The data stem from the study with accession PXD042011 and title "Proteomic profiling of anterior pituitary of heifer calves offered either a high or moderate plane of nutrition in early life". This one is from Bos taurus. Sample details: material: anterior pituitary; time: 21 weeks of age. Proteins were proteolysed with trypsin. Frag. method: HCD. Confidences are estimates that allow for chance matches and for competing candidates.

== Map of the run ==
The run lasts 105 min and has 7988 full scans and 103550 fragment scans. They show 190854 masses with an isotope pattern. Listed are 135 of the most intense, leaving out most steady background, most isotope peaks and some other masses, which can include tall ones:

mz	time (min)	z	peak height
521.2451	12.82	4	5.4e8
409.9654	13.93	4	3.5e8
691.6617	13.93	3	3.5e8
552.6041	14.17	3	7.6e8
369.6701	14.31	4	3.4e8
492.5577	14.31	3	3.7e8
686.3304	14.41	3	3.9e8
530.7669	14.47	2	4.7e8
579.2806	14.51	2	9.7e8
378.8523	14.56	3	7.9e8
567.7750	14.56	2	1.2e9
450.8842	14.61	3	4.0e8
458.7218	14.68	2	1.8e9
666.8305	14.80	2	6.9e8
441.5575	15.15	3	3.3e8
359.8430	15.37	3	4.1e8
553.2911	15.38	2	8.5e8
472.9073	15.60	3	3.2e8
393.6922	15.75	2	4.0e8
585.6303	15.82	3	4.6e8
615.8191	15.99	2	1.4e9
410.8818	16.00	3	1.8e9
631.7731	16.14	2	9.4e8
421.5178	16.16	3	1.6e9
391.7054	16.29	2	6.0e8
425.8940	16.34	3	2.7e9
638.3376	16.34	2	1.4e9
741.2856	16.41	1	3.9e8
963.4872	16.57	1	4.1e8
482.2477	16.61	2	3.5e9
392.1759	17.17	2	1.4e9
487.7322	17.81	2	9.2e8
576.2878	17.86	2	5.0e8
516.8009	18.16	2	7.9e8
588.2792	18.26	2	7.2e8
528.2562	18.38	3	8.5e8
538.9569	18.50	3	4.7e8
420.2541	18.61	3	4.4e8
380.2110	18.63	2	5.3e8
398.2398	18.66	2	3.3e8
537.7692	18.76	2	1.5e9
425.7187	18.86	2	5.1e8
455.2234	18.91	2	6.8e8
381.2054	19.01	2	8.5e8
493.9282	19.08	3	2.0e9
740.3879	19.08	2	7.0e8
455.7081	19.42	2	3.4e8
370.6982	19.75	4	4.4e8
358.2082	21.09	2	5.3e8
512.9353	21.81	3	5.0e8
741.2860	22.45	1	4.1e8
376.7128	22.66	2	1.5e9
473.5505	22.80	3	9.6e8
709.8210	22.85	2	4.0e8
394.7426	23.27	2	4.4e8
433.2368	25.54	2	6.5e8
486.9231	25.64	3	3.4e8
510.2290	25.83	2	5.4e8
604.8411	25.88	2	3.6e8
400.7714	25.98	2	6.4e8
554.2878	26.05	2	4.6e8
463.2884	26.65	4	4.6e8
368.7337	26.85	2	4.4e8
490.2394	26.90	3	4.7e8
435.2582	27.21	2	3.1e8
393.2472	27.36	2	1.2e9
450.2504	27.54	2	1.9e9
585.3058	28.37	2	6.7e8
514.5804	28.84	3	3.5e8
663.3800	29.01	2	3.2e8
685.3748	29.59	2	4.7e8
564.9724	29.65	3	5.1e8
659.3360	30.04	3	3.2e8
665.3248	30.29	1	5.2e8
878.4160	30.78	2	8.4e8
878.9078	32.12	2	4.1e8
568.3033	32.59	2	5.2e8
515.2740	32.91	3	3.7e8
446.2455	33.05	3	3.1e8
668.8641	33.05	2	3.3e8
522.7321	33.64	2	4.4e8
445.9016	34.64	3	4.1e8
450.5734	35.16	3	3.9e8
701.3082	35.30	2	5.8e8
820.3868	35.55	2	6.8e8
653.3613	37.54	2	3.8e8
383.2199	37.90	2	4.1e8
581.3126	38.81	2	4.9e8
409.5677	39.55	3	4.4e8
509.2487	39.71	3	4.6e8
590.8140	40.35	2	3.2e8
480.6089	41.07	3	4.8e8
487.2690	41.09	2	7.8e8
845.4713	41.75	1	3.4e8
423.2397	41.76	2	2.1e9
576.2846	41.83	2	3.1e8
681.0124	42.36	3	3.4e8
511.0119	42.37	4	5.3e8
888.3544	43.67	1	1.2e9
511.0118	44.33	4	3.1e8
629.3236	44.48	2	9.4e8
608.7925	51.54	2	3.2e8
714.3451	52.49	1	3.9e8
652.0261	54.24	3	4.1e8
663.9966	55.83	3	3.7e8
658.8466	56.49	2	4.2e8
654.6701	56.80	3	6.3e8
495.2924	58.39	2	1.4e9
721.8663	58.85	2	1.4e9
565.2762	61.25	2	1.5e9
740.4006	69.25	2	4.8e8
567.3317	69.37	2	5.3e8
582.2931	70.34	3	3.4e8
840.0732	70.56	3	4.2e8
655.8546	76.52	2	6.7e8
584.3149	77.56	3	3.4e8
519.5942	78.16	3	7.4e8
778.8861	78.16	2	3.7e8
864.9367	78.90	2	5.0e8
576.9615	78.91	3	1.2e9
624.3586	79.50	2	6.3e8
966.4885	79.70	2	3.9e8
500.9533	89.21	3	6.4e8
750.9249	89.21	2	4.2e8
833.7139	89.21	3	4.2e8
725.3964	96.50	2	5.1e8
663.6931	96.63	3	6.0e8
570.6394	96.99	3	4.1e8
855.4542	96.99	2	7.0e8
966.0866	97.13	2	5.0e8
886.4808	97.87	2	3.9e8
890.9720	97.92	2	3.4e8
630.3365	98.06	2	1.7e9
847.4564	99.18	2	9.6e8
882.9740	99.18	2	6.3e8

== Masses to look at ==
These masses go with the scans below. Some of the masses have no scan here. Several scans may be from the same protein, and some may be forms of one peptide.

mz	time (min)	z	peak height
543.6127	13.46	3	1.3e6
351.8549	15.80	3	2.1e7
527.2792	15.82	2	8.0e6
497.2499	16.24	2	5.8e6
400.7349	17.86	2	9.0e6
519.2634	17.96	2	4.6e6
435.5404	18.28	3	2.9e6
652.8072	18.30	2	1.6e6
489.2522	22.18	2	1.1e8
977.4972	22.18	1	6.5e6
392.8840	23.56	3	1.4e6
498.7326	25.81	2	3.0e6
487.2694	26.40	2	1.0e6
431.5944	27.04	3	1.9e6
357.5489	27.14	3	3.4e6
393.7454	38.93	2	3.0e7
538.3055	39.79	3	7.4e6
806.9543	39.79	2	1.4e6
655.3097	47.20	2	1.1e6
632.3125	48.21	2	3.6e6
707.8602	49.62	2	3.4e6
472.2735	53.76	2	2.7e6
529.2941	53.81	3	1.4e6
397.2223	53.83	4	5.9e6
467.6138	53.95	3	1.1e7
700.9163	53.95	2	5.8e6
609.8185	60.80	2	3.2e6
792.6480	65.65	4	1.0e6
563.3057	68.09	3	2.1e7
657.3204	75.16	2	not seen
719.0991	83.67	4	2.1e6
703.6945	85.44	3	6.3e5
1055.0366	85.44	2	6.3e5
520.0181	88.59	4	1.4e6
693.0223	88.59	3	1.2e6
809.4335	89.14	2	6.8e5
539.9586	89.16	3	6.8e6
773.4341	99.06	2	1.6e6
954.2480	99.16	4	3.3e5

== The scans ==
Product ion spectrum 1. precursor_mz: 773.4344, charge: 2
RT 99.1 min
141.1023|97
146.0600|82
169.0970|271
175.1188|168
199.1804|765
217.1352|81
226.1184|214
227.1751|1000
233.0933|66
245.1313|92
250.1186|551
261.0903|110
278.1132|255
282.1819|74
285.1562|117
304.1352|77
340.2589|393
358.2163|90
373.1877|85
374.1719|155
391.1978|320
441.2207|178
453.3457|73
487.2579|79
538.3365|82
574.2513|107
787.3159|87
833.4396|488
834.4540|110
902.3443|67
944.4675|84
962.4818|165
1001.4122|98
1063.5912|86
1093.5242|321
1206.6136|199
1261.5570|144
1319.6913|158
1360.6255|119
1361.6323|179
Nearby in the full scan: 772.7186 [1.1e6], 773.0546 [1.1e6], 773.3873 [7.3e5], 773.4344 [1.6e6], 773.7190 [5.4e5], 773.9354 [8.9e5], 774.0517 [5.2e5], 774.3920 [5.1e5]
Fragment matches: 833.44 (y7) | 962.48 (y8) | 1093.52 (y9) | 1206.61 (y10) | 1319.69 (y11) | 227.18 (b2) | 340.26 (b3) | 453.35 (b4) | 944.47 (y8-H2O) | 199.18 (a2) | 217.14 (int(LM-CO)) | 233.09 (int(ME-CO)) | 245.13 (int(LM)) | 261.09 (int(ME)) | 358.22 (int(ILM)) | 374.17 (int(LME)) | 487.26 (int(ILME)) | 574.25 (int(PFEEA))
Assignment: LIILMEPFEEALK (90%)
From: Long-chain-fatty-acid--CoA ligase (ACSL6, A0A3Q1NEA4)

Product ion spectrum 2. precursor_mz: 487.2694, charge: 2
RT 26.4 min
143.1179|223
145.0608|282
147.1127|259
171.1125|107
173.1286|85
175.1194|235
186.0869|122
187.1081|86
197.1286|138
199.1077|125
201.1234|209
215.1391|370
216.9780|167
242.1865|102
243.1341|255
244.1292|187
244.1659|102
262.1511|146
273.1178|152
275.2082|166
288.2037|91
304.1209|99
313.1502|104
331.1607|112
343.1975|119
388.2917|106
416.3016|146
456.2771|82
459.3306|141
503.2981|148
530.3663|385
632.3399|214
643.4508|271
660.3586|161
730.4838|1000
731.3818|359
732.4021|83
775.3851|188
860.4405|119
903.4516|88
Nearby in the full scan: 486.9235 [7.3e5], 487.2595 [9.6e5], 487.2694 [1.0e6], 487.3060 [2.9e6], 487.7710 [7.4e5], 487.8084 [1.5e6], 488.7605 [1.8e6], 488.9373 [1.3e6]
Fragment matches: 175.12 (y1) | 288.20 (y2) | 503.30 (y4) | 632.34 (y5) | 860.44 (y7) | 243.13 (b2) | 215.14 (a2)
Assignment: LEVEQSLR (99%)
From: Plasmalemma vesicle associated protein (PLVAP, Q3ZC85)
Probably mixed in: SGVSLAALKK/2 at m/z 487.31, with 145.06 (b2) | 147.11 (y1) | 244.13 (b3) | 275.21 (y2) | 331.16 (b4) | 388.29 (y3) | 459.33 (y4) | 530.37 (y5) | 643.45 (y6) | 730.48 (y7)

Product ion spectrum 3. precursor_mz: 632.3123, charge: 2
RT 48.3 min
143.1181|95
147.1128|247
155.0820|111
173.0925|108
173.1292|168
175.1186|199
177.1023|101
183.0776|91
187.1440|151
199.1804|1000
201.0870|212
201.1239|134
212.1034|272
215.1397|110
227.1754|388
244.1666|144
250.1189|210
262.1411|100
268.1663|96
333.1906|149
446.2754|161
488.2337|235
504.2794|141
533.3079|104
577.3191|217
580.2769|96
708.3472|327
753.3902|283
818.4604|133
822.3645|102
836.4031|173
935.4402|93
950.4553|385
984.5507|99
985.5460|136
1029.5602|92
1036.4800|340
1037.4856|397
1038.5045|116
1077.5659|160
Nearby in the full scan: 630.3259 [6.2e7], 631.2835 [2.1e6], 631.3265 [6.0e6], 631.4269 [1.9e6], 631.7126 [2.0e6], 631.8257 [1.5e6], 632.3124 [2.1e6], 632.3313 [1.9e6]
Fragment matches: 175.12 (y1) | 333.19 (y3) | 446.28 (y4) | 577.32 (y5) | 708.35 (y6) | 836.40 (y7) | 950.46 (y8) | 201.09 (b2) | 183.08 (b2-H2O) | 173.09 (a2)
Assignment: EAINQMMLSAR (99%)
From: Plasmalemma vesicle associated protein (PLVAP, Q3ZC85)

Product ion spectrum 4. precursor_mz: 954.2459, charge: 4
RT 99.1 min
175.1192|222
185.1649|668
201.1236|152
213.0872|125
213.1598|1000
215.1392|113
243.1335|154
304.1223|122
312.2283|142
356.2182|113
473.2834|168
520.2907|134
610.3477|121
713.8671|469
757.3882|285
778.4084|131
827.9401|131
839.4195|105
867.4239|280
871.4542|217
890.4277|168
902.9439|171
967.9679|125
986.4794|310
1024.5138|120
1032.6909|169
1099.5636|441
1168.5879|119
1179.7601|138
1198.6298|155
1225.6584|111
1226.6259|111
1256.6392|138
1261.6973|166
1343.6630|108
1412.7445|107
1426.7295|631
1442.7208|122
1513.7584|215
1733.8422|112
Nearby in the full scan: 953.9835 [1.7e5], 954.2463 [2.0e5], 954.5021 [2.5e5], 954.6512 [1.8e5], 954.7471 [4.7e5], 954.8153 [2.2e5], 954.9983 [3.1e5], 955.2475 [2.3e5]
Fragment matches: 175.12 (y1) | 473.28 (y4) | 610.35 (y5) | 871.45 (y7) | 986.48 (y8) | 1099.56 (y9) | 1198.63 (y10) | 1426.73 (y12) | 713.87 (y12 2+) | 1513.76 (y13) | 757.39 (y13 2+) | 1733.84 (y15) | 867.42 (y15 2+) | 902.94 (y16 2+) | 213.16 (b2) | 312.23 (b3) | 1412.74 (b15) | 827.94 (b17 2+) | 185.16 (a2) | 201.12 (int(VT)) | 215.14 (int(LE-CO)) | 243.13 (int(LE)) | 356.22 (int(LEL))
Assignment: VLVTGGAGYIGSHTVLELLEAGYSPMVIDNFHNAIR (90%)
From: UDP-glucose 4-epimerase (GALE, Q3T105)

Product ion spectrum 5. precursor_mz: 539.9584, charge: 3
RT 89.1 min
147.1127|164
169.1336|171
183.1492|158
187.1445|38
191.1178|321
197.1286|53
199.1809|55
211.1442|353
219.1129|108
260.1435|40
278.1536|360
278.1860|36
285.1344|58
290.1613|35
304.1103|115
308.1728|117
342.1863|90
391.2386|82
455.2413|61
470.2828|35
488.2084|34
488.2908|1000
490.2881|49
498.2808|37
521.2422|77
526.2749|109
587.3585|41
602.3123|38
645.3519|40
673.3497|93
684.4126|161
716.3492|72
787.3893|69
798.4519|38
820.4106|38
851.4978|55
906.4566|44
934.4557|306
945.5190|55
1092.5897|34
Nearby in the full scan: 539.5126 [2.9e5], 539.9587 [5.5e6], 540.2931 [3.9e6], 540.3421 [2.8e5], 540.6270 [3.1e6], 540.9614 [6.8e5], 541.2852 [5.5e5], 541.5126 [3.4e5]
Fragment matches: 147.11 (y1) | 278.15 (y2) | 391.24 (y3) | 488.29 (y4) | 587.36 (y5) | 684.41 (y6) | 798.45 (y7) | 945.52 (y8) | 1092.59 (y9) | 219.11 (b2) | 526.27 (b5) | 673.35 (b6) | 820.41 (b7) | 934.46 (b8) | 260.14 (y2-H2O) | 470.28 (y4-H2O) | 191.12 (a2) | 498.28 (a5) | 645.35 (a6) | 906.46 (a8) | 169.13 (int(PV-CO)) | 183.15 (int(PL-CO)) | 197.13 (int(PV)) | 211.14 (int(PL)) | 285.13 (int(HF)) | 308.17 (int(GLH)) | 342.19 (int(PLM)) | 455.24 (int(GLHF))
Assignment: FAGLHFFNPVPLMK (99%)
From: Hydroxyacyl-coenzyme A dehydrogenase, mitochondrial (HADH, F1N338)

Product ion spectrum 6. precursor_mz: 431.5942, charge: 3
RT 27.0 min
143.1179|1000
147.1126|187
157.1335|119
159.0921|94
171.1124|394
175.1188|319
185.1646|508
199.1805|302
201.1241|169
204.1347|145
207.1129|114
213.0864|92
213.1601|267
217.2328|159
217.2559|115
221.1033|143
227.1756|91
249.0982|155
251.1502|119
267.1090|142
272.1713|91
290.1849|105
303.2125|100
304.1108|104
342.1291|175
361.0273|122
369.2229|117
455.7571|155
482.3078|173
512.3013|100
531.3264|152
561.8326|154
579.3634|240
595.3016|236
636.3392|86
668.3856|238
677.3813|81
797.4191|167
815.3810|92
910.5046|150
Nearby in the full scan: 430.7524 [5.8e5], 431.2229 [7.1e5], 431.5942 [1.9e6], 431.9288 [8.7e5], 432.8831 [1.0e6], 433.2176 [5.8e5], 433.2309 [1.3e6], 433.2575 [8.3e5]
Fragment matches: 147.11 (y1) | 303.21 (y2) | 531.33 (y4) | 668.39 (y5) | 797.42 (y6) | 910.50 (y7) | 455.76 (y7 2+) | 512.30 (y8 2+) | 561.83 (y9 2+) | 171.11 (b2) | 143.12 (a2)
Assignment: AVVLLEHVERK (99%)
From: Long-chain-fatty-acid--CoA ligase (ACSL6, A0A3Q1NEA4)

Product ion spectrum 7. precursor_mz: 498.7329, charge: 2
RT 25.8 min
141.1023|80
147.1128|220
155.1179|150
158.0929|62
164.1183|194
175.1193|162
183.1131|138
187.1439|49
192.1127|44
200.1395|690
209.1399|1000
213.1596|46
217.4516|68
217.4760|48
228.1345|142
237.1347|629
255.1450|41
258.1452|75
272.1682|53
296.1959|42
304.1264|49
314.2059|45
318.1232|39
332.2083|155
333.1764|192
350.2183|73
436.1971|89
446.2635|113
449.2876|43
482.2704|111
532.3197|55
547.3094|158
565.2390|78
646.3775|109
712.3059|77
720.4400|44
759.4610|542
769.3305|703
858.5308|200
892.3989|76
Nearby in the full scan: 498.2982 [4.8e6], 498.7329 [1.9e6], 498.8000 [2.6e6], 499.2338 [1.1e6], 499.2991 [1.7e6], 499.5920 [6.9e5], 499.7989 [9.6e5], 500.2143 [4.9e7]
Fragment matches: 175.12 (y1) | 436.20 (y3) | 565.24 (y4) | 712.31 (y5) | 769.33 (y6) | 228.13 (b2) | 158.09 (y1-NH3) | 318.12 (y2-NH3) | 200.14 (a2)
Assignment: NIGFETC(+57.02)R (99%)
From: CD44 antigen (CD44, Q29423)
Probably mixed in: HVLVTLGEK/2 at m/z 498.30, with 147.11 (y1) | 237.13 (b2) | 333.18 (y3) | 350.22 (b3) | 446.26 (y4) | 449.29 (b4) | 547.31 (y5) | 646.38 (y6) | 720.44 (b7) | 759.46 (y7) | 858.53 (y8)

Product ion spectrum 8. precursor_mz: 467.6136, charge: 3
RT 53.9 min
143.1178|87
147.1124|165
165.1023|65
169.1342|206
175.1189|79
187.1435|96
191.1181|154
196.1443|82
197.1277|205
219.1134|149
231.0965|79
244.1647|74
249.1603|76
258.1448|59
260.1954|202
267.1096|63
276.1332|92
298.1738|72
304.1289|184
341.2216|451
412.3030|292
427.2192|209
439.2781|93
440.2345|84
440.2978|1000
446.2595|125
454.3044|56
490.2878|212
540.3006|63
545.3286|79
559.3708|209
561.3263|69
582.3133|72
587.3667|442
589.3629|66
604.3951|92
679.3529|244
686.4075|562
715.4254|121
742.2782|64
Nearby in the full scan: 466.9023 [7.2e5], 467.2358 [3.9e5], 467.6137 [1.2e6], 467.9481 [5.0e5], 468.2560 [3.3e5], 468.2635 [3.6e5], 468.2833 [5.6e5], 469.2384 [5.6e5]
Fragment matches: 147.11 (y1) | 260.20 (y2) | 490.29 (y4) | 686.41 (y6) | 440.30 (b4) | 587.37 (b5) | 715.43 (b6) | 412.30 (a4) | 559.37 (a5) | 169.13 (int(PV-CO)) | 197.13 (int(PV)) | 231.10 (int(TE)) | 276.13 (int(FQ)) | 298.17 (int(PVT)) | 427.22 (int(PVTE)) | 540.30 (int(PVTEL))
Assignment: RALVFQPVTELK (99%)
From: ATP-dependent 6-phosphofructokinase, muscle type (PFKM, Q0IIG5)

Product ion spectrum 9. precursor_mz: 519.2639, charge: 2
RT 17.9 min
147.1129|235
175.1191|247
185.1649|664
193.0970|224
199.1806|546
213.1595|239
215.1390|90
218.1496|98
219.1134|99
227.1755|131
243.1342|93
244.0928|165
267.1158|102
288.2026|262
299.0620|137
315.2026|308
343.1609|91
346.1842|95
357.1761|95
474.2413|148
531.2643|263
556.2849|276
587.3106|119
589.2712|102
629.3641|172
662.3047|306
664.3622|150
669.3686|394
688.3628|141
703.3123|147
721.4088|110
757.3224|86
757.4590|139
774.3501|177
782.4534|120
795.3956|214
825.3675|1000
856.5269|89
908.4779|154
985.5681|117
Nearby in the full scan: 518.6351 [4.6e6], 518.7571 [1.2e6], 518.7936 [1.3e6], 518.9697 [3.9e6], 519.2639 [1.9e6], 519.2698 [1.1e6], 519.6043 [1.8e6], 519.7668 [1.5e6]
Fragment matches: 175.12 (y1) | 531.26 (y4) | 662.30 (y5) | 825.37 (y6) | 213.16 (b2) | 185.16 (a2)
Assignment: VIYMNNQR (99%)
From: Plasmalemma vesicle associated protein (PLVAP, Q3ZC85)

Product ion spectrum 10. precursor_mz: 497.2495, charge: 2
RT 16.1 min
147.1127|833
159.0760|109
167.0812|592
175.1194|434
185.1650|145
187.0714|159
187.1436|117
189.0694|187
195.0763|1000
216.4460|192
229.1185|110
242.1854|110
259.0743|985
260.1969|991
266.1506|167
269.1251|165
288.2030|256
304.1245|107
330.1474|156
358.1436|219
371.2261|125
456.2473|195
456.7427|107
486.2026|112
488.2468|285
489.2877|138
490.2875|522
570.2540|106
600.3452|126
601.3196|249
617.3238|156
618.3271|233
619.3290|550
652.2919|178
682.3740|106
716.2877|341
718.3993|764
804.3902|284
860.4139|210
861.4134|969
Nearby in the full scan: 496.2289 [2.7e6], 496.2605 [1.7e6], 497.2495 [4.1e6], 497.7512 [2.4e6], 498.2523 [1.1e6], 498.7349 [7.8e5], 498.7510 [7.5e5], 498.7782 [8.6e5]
Fragment matches: 147.11 (y1) | 260.20 (y2) | 490.29 (y4) | 619.33 (y5) | 718.40 (y6) | 242.19 (y2-H2O) | 371.23 (y3-H2O) | 601.32 (y5-H2O) | 259.07 (b2-NH3) | 358.14 (b3-NH3) | 486.20 (b4-H2O) | 716.29 (b6-H2O) | 488.25 (precursor-H2O 2+) | 229.12 (int(VE))
Assignment: QM(+15.99)VETELK (99%)
From: 14-3-3 protein epsilon (YWHAE, P62261)

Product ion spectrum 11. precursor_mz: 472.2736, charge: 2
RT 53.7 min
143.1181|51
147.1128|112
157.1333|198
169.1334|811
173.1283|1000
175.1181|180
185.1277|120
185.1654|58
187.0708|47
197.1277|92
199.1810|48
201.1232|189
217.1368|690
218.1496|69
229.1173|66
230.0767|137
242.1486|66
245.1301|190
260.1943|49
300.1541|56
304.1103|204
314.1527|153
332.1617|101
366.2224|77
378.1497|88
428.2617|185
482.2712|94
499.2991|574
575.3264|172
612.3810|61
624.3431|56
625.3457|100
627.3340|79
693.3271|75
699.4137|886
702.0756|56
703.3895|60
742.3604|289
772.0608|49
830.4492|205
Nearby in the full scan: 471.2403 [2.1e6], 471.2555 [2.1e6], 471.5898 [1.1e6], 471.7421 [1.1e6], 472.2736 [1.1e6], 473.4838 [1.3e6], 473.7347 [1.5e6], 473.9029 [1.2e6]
Fragment matches: 175.12 (y1) | 499.30 (y4) | 612.38 (y5) | 699.41 (y6) | 830.45 (y7) | 245.13 (b2) | 332.16 (b3) | 482.27 (y4-NH3) | 314.15 (b3-H2O) | 217.14 (a2) | 173.13 (int(SI-CO)) | 201.12 (int(SI))
Assignment: IMSIPNLR (99%)
From: Dynactin subunit 4 (DCTN4, E1BBI8)

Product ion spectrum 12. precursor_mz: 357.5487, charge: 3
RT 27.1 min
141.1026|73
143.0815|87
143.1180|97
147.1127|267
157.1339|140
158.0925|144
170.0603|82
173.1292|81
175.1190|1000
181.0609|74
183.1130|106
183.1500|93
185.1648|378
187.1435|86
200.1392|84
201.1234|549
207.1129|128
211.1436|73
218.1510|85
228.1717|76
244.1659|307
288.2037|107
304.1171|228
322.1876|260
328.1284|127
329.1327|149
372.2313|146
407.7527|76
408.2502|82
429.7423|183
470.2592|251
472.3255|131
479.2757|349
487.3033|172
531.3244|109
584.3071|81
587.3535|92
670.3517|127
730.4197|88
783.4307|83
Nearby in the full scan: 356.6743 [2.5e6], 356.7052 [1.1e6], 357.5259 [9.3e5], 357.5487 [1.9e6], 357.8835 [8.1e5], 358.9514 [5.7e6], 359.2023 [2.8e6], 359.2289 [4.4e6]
Fragment matches: 175.12 (y1) | 288.20 (y2) | 472.33 (y4) | 587.35 (y5) | 372.23 (y6 2+) | 429.74 (y7 2+) | 479.28 (y8 2+) | 670.35 (b6) | 783.43 (b7) | 158.09 (y1-NH3) | 185.16 (a2)
Assignment: LVDRDALLR (99%)
From: Cysteine--tRNA ligase, cytoplasmic (CARS1, A0AAF6DLF4)

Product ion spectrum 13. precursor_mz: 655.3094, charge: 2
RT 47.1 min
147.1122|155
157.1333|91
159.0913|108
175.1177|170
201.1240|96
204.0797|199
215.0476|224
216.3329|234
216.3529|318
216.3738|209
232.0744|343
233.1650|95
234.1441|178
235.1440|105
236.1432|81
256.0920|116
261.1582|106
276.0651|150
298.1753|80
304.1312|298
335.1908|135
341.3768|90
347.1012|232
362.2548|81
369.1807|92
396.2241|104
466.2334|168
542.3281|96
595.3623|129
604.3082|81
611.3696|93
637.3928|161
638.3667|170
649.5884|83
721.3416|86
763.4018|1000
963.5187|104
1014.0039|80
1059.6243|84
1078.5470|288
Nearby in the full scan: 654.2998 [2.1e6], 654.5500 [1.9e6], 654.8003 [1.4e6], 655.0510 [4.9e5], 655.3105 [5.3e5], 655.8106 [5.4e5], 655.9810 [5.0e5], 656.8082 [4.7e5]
Fragment matches: 147.11 (y1) | 234.14 (y2) | 335.19 (y3) | 466.23 (y4) | 763.40 (y7) | 963.52 (y9) | 1078.55 (y10) | 232.07 (b2) | 347.10 (b3) | 204.08 (a2) | 201.12 (int(SL)) | 276.07 (int(C(+57.02)D)) | 298.18 (int(SLP))
Assignment: AC(+57.02)DSLPSIMTSK (99%)
From: Plasmalemma vesicle associated protein (PLVAP, Q3ZC85)

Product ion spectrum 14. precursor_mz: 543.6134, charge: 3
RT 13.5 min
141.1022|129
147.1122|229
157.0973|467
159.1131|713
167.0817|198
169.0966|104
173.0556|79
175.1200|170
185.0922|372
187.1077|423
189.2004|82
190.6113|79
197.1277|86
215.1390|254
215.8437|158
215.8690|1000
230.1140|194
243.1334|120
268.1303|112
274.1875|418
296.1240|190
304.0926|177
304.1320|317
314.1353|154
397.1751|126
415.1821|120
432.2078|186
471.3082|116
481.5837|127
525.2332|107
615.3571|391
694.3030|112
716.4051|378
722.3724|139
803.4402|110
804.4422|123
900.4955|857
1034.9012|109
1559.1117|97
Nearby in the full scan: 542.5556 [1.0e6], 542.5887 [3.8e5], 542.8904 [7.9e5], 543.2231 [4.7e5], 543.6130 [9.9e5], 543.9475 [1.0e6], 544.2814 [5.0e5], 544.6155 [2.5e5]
Fragment matches: 147.11 (y1) | 471.31 (y4) | 615.36 (y6) | 716.41 (y7) | 803.44 (y8) | 900.50 (y9) | 187.11 (b2) | 169.10 (b2-H2O) | 159.11 (a2) | 296.12 (int(PSE-H2O)) | 314.14 (int(PSE)) | 415.18 (int(PSET))
Assignment: VSPSETQPSTGSRPAK (90%)
From: Rab11 family-interacting protein 1 (RAB11FIP1, E1BKQ2)

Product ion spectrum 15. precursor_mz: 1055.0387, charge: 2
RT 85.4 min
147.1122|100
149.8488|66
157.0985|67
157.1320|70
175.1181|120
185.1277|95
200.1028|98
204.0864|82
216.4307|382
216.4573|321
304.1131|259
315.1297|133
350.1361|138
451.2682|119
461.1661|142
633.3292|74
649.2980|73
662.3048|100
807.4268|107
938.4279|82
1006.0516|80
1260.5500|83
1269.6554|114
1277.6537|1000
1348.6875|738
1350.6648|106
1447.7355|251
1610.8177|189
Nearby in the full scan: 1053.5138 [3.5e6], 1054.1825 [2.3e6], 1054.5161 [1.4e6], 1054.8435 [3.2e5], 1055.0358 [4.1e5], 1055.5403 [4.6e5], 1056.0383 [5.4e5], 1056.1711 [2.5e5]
Fragment matches: 175.12 (y1) | 451.27 (y3) | 807.43 (y6) | 1277.65 (y10) | 1348.69 (y11) | 1447.74 (y12) | 1610.82 (y13) | 185.13 (b2) | 662.30 (b6) | 157.13 (a2) | 200.10 (int(AQ)) | 315.13 (int(QGE)) | 350.14 (int(GEY))
Assignment: LAQGEYVAPEMIENIYIR (90%)
From: Long-chain-fatty-acid--CoA ligase (ACSL6, A0A3Q1NEA4)

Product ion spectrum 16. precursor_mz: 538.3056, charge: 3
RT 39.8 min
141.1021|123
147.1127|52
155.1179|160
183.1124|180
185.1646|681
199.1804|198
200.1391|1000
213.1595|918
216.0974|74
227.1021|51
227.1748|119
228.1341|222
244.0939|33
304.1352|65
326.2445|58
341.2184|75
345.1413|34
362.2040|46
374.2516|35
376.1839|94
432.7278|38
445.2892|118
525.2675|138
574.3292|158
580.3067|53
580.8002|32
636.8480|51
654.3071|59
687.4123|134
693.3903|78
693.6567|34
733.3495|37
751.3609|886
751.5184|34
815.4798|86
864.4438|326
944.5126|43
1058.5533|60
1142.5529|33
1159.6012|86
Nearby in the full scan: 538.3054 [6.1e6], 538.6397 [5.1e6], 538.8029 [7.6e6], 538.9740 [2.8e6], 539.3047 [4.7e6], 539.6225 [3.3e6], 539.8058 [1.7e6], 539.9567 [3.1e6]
Fragment matches: 147.11 (y1) | 374.25 (y3) | 445.29 (y4) | 574.33 (y5) | 687.41 (y6) | 815.48 (y7) | 944.51 (y8) | 1058.55 (y9) | 1159.60 (y10) | 580.31 (y10 2+) | 636.85 (y11 2+) | 693.39 (y12 2+) | 228.13 (b2) | 341.22 (b3) | 200.14 (a2) | 345.14 (int(TNE))
Assignment: NILLTNEQLEAARK (99%)
From: Sideroflexin-1 (SFXN1, Q5E9M8)

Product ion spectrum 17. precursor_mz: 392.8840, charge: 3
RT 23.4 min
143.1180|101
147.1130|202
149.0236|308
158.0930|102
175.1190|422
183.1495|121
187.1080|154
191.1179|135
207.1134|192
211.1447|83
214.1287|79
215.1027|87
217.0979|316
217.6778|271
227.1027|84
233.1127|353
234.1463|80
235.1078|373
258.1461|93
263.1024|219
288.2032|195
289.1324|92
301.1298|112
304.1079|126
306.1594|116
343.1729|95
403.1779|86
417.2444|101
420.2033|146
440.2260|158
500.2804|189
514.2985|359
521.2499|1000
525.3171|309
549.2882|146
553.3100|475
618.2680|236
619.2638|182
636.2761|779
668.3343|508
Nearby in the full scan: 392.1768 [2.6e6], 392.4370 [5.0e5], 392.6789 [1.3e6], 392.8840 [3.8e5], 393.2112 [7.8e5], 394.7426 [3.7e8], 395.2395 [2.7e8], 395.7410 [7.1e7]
Fragment matches: 175.12 (y1) | 288.20 (y2) | 417.24 (y3) | 514.30 (y4) | 500.28 (b4) | 158.09 (y1-NH3) | 191.12 (b3-H2O 2+)
Assignment: IRETYPELR (99%)
From: Sideroflexin-1 (SFXN1, Q5E9M8)

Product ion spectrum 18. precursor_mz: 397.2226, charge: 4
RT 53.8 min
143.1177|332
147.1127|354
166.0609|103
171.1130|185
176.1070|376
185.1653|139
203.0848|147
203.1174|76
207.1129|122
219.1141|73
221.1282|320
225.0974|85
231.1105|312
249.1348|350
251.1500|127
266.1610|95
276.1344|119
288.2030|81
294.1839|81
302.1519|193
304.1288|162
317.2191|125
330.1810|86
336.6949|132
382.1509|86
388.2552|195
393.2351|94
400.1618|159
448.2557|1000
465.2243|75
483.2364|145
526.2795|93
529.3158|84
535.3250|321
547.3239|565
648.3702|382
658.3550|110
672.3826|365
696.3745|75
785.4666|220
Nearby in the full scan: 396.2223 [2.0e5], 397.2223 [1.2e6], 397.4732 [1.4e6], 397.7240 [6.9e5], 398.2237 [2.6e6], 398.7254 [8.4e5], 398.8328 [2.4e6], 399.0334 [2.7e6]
Fragment matches: 147.11 (y1) | 317.22 (y3) | 388.26 (y4) | 535.33 (y5) | 672.38 (y6) | 336.69 (y6 2+) | 785.47 (y7) | 393.24 (y7 2+) | 266.16 (b2) | 526.28 (b9 2+) | 249.13 (b2-NH3) | 483.24 (b4-NH3) | 276.13 (int(FAG)) | 302.15 (int(MAV))
Assignment: KHSFMAVIHFAGLK (99%)
From: UDP-glucose 4-epimerase (GALE, Q3T105)

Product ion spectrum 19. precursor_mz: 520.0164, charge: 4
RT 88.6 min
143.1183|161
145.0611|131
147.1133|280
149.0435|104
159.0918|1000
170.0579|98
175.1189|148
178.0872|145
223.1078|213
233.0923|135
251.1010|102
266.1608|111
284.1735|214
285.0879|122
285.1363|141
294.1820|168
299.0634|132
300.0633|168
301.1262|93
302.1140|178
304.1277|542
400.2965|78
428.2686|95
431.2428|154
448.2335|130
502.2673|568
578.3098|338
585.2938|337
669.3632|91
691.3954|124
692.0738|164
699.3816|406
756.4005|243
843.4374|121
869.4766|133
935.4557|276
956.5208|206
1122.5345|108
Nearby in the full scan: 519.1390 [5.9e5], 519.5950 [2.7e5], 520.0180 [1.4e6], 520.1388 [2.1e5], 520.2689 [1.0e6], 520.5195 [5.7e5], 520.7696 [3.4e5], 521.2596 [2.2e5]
Fragment matches: 147.11 (y1) | 284.17 (y2) | 431.24 (y3) | 578.31 (y4) | 691.40 (y5) | 935.46 (y7) | 145.06 (b2) | 756.40 (b7) | 843.44 (b8) | 956.52 (b9) | 266.16 (y2-H2O) | 159.09 (Imm-W)
Assignment: SGIIRNDSIWDELFFHK (99%)
From: Long-chain-fatty-acid--CoA ligase (ACSL6, A0A3Q1NEA4)

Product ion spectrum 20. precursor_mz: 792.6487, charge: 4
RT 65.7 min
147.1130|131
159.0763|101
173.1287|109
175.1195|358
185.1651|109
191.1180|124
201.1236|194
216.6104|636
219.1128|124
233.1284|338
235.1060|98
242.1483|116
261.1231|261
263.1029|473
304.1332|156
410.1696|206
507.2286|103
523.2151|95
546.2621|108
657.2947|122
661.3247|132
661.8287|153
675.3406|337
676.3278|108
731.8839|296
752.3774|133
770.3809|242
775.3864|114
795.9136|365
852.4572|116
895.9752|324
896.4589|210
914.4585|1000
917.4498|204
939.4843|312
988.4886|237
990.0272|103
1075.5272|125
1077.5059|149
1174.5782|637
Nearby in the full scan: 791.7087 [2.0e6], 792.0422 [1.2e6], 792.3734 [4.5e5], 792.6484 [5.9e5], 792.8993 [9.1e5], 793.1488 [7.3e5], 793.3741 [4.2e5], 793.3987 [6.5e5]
Fragment matches: 175.12 (y1) | 675.34 (y5) | 731.88 (y13 2+) | 795.91 (y14 2+) | 852.46 (y15 2+) | 895.98 (y16 2+) | 939.48 (y17 2+) | 990.03 (y18 2+) | 219.11 (b2) | 657.29 (b6) | 770.38 (b7) | 917.45 (b8) | 988.49 (b9) | 1075.53 (b10) | 752.38 (b7-H2O) | 191.12 (a2)
Assignment: FAAEHTIFASNTSSLQITSLANSTTRQDR (99%)
From: Hydroxyacyl-coenzyme A dehydrogenase, mitochondrial (HADH, F1N338)

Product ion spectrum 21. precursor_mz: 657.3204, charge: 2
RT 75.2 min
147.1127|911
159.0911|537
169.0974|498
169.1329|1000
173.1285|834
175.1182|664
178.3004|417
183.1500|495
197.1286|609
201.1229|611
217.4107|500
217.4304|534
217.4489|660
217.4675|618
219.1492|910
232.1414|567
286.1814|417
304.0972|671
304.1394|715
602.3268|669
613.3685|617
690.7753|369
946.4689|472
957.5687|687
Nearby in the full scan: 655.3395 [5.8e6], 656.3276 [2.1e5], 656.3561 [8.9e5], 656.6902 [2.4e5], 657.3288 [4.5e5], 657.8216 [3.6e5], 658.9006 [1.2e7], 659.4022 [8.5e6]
Fragment matches: no ion series assigned
Assignment: unidentified

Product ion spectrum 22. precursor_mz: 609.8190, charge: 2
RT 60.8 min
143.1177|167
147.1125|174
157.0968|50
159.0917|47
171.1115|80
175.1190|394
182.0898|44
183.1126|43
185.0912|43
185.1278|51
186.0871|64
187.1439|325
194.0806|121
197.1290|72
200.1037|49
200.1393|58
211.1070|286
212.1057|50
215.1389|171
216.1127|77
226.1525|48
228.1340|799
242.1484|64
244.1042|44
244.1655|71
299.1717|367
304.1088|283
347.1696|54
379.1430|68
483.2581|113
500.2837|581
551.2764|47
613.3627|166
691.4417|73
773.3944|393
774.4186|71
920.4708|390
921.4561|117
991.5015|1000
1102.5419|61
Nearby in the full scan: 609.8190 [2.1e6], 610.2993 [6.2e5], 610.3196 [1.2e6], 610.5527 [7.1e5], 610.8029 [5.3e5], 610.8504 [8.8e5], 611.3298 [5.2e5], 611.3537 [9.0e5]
Fragment matches: 175.12 (y1) | 500.28 (y4) | 613.36 (y5) | 773.39 (y6) | 920.47 (y7) | 991.50 (y8) | 228.13 (b2) | 299.17 (b3) | 483.26 (y4-NH3) | 1102.54 (y9-NH3) | 551.28 (y9-H2O 2+) | 211.11 (b2-NH3) | 200.14 (a2) | 200.10 (int(QA)) | 347.17 (int(QAF)) | 379.14 (int(AFC(+57.02)))
Assignment: VQAFC(+57.02)IPLDR (99%)
From: Plasmalemma vesicle associated protein (PLVAP, Q3ZC85)

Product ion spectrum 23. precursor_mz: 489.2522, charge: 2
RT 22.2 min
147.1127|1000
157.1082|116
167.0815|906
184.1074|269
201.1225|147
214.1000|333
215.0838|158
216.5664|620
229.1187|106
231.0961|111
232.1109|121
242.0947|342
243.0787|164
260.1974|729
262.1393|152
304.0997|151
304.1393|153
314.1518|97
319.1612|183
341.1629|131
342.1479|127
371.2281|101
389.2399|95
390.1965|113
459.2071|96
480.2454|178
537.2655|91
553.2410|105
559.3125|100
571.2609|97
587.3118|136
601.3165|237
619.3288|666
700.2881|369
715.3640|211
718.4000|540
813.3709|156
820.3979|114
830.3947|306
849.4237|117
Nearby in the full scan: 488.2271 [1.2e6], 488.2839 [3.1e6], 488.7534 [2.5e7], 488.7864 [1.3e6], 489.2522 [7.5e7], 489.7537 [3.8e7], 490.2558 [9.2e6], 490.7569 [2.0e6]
Against scan 10, the neutral mass is about 15.99 Da lighter. The peaks in common include that scan's y1, y2, y5 and y6.
Fragment matches: 147.11 (y1) | 260.20 (y2) | 389.24 (y3) | 619.33 (y5) | 718.40 (y6) | 371.23 (y3-H2O) | 601.32 (y5-H2O) | 242.09 (b2-H2O) | 243.08 (b2-NH3) | 341.16 (b3-H2O) | 342.15 (b3-NH3) | 571.26 (b5-H2O) | 700.29 (b6-H2O) | 813.37 (b7-H2O) | 232.11 (a2) | 480.25 (precursor-H2O 2+) | 201.12 (int(VE-CO)) | 229.12 (int(VE)) | 231.10 (int(ET)) | 459.21 (int(VETE))
Assignment: QMVETELK (99%)
From: 14-3-3 protein epsilon (YWHAE, P62261)
Probably mixed in: RPWFAGDK/2 at m/z 488.75, with 262.14 (y2) | 319.16 (y3) | 390.20 (y4) | 537.27 (y5) | 587.31 (b4) | 715.36 (b6) | 820.40 (y7) | 830.39 (b7)

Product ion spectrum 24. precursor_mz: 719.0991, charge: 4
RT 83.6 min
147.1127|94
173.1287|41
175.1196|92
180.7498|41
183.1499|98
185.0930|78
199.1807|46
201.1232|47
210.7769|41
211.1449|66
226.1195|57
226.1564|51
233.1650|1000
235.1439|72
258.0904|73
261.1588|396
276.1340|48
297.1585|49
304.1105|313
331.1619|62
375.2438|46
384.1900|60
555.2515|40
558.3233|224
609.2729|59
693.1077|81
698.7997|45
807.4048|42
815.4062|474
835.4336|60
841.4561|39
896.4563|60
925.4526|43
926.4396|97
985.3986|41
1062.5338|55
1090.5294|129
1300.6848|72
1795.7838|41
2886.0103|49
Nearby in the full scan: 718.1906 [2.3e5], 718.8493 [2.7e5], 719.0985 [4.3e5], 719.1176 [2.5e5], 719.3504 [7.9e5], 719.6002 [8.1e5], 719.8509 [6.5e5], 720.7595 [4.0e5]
Fragment matches: 147.11 (y1) | 558.32 (y5) | 815.41 (y7) | 1090.53 (y9) | 261.16 (b2) | 925.45 (y8-H2O) | 926.44 (y8-NH3) | 233.17 (a2) | 173.13 (int(SL-CO)) | 183.15 (int(PL-CO)) | 185.09 (int(PS)) | 201.12 (int(SL)) | 211.14 (int(PL)) | 226.12 (int(QP)) | 258.09 (int(PC(+57.02))) | 276.13 (int(FQ)) | 331.16 (int(DSK))
Assignment: FILDGWHEMDSKNPLFQPC(+57.02)PSLNK (90%)
From: Hydroxyacyl-coenzyme A dehydrogenase, mitochondrial (HADH, F1N338)

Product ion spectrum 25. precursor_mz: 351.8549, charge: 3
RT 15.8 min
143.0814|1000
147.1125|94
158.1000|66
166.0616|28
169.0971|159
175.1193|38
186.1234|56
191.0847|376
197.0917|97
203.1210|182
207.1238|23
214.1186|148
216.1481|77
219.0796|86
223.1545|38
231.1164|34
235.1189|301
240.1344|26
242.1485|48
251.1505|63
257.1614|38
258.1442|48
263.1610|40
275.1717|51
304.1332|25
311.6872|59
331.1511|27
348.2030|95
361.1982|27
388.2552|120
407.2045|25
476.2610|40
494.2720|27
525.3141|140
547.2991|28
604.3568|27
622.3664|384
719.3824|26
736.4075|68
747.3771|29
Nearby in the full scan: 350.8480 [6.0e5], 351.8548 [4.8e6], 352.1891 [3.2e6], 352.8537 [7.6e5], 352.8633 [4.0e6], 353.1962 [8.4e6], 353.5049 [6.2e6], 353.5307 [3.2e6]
Fragment matches: 147.11 (y1) | 275.17 (y2) | 388.26 (y3) | 525.31 (y4) | 263.16 (y4 2+) | 622.37 (y5) | 311.69 (y5 2+) | 736.41 (y6) | 219.08 (b2) | 257.16 (y2-H2O) | 258.14 (y2-NH3) | 719.38 (y6-NH3) | 191.08 (a2) | 348.20 (int(PHI)) | 476.26 (int(PHIQ))
Assignment: SMVNPHIQK (99%)
From: CDGSH iron-sulfur domain-containing protein 1 (CISD1, Q3ZBU2)

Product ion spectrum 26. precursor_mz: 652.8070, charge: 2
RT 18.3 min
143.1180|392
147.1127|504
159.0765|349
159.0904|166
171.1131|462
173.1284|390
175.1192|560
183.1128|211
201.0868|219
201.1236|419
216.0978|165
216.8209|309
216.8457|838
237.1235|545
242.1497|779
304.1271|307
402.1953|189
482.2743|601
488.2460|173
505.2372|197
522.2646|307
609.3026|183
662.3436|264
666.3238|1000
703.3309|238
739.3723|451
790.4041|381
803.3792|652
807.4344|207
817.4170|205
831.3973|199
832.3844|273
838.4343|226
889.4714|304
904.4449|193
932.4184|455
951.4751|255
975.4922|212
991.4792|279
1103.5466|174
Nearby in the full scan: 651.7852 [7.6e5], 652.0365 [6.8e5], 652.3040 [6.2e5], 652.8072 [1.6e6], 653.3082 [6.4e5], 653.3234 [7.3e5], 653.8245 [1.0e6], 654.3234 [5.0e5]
Fragment matches: 175.12 (y1) | 522.26 (y4) | 609.30 (y5) | 666.32 (y6) | 803.38 (y7) | 402.20 (y7 2+) | 932.42 (y8) | 171.11 (b2) | 242.15 (b3) | 505.24 (y4-NH3) | 143.12 (a2)
Assignment: GLAMEHGSPYSR (99%)
From: Plasmalemma vesicle associated protein (PLVAP, Q3ZC85)

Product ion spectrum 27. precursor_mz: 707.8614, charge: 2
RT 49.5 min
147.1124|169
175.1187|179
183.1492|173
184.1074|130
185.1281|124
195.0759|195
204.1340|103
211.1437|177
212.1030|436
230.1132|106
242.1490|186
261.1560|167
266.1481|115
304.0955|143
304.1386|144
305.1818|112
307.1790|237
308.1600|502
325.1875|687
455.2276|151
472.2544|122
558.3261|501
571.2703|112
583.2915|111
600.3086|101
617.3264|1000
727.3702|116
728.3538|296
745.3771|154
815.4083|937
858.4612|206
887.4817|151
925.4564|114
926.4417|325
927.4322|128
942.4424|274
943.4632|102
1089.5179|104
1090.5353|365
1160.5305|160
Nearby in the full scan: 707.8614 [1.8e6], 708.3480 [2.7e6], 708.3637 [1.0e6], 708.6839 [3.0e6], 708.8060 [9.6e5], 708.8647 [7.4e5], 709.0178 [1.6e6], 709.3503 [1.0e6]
Compared with scan 24, this peptide measures about 1458.66 Da lighter. Shared peaks include scan 24's y1, y5, y7 and y9.
Fragment matches: 147.11 (y1) | 261.16 (y2) | 558.33 (y5) | 815.41 (y7) | 943.46 (y8) | 1090.54 (y9) | 212.10 (b2) | 325.19 (b3) | 472.25 (b4) | 600.31 (b5) | 925.46 (y8-H2O) | 926.44 (y8-NH3) | 195.08 (b2-NH3) | 307.18 (b3-H2O) | 308.16 (b3-NH3) | 455.23 (b4-NH3) | 583.29 (b5-NH3) | 184.11 (a2) | 183.15 (int(PL-CO)) | 211.14 (int(PL))
Assignment: NPLFQPC(+57.02)PSLNK (99%)
From: Hydroxyacyl-coenzyme A dehydrogenase, mitochondrial (HADH, F1N338)

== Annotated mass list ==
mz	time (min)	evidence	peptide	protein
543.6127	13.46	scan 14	VSPSETQPSTGSRPAK	RAB11FIP1
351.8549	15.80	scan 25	SMVNPHIQK	CISD1
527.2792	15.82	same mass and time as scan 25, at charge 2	SMVNPHIQK	CISD1
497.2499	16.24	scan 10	QM(+15.99)VETELK	YWHAE
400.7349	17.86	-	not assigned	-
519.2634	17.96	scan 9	VIYMNNQR	PLVAP
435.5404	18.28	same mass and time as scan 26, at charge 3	GLAMEHGSPYSR	PLVAP
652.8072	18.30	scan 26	GLAMEHGSPYSR	PLVAP
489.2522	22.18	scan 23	QMVETELK	YWHAE
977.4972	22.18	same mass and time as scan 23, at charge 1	QMVETELK	YWHAE
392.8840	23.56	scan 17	IRETYPELR	SFXN1
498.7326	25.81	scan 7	NIGFETC(+57.02)R	CD44
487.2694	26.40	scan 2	LEVEQSLR	PLVAP
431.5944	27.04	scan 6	AVVLLEHVERK	ACSL6
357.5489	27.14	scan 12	LVDRDALLR	CARS1
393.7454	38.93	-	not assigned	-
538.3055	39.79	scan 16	NILLTNEQLEAARK	SFXN1
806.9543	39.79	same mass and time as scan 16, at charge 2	NILLTNEQLEAARK	SFXN1
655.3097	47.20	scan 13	AC(+57.02)DSLPSIMTSK	PLVAP
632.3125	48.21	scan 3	EAINQMMLSAR	PLVAP
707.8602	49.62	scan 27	NPLFQPC(+57.02)PSLNK	HADH
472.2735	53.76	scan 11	IMSIPNLR	DCTN4
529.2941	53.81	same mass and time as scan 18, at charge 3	KHSFMAVIHFAGLK	GALE
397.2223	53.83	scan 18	KHSFMAVIHFAGLK	GALE
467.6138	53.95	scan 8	RALVFQPVTELK	PFKM
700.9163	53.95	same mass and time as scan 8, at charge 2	RALVFQPVTELK	PFKM
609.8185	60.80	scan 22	VQAFC(+57.02)IPLDR	PLVAP
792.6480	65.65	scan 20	FAAEHTIFASNTSSLQITSLANSTTRQDR	HADH
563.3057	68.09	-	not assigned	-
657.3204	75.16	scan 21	not assigned	-
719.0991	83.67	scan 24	FILDGWHEMDSKNPLFQPC(+57.02)PSLNK	HADH
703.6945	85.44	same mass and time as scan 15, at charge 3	LAQGEYVAPEMIENIYIR	ACSL6
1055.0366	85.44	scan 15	LAQGEYVAPEMIENIYIR	ACSL6
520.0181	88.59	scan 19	SGIIRNDSIWDELFFHK	ACSL6
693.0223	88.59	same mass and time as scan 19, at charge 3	SGIIRNDSIWDELFFHK	ACSL6
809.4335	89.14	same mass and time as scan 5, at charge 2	FAGLHFFNPVPLMK	HADH
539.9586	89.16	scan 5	FAGLHFFNPVPLMK	HADH
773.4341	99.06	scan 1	LIILMEPFEEALK	ACSL6
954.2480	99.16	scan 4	VLVTGGAGYIGSHTVLELLEAGYSPMVIDNFHNAIR	GALE

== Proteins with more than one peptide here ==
- Scans 1, 6, 15 and 19: 4 peptides of Long-chain-fatty-acid--CoA ligase (ACSL6, A0A3Q1NEA4). These scans cover residues 231-241, 248-260, 428-444 and 655-672 of its 790 residues.
- Scans 2, 3, 9, 13, 22 and 26: 6 peptides of Plasmalemma vesicle associated protein (PLVAP, Q3ZC85). These scans cover residues 2-13, 96-106, 124-131, 221-230, 271-282 and 309-316 of its 442 residues.
- Scans 4 and 18: 2 peptides of UDP-glucose 4-epimerase (GALE, Q3T105). These scans cover residues 5-40 and 79-92 of its 348 residues.
- Scans 5, 20, 24 and 27: 4 peptides of Hydroxyacyl-coenzyme A dehydrogenase, mitochondrial (HADH, F1N338). These scans cover residues 137-179 and 272-295 of its 314 residues.
- Scans 16 and 17: 2 peptides of Sideroflexin-1 (SFXN1, Q5E9M8). These scans cover residues 36-49 and 306-314 of its 322 residues.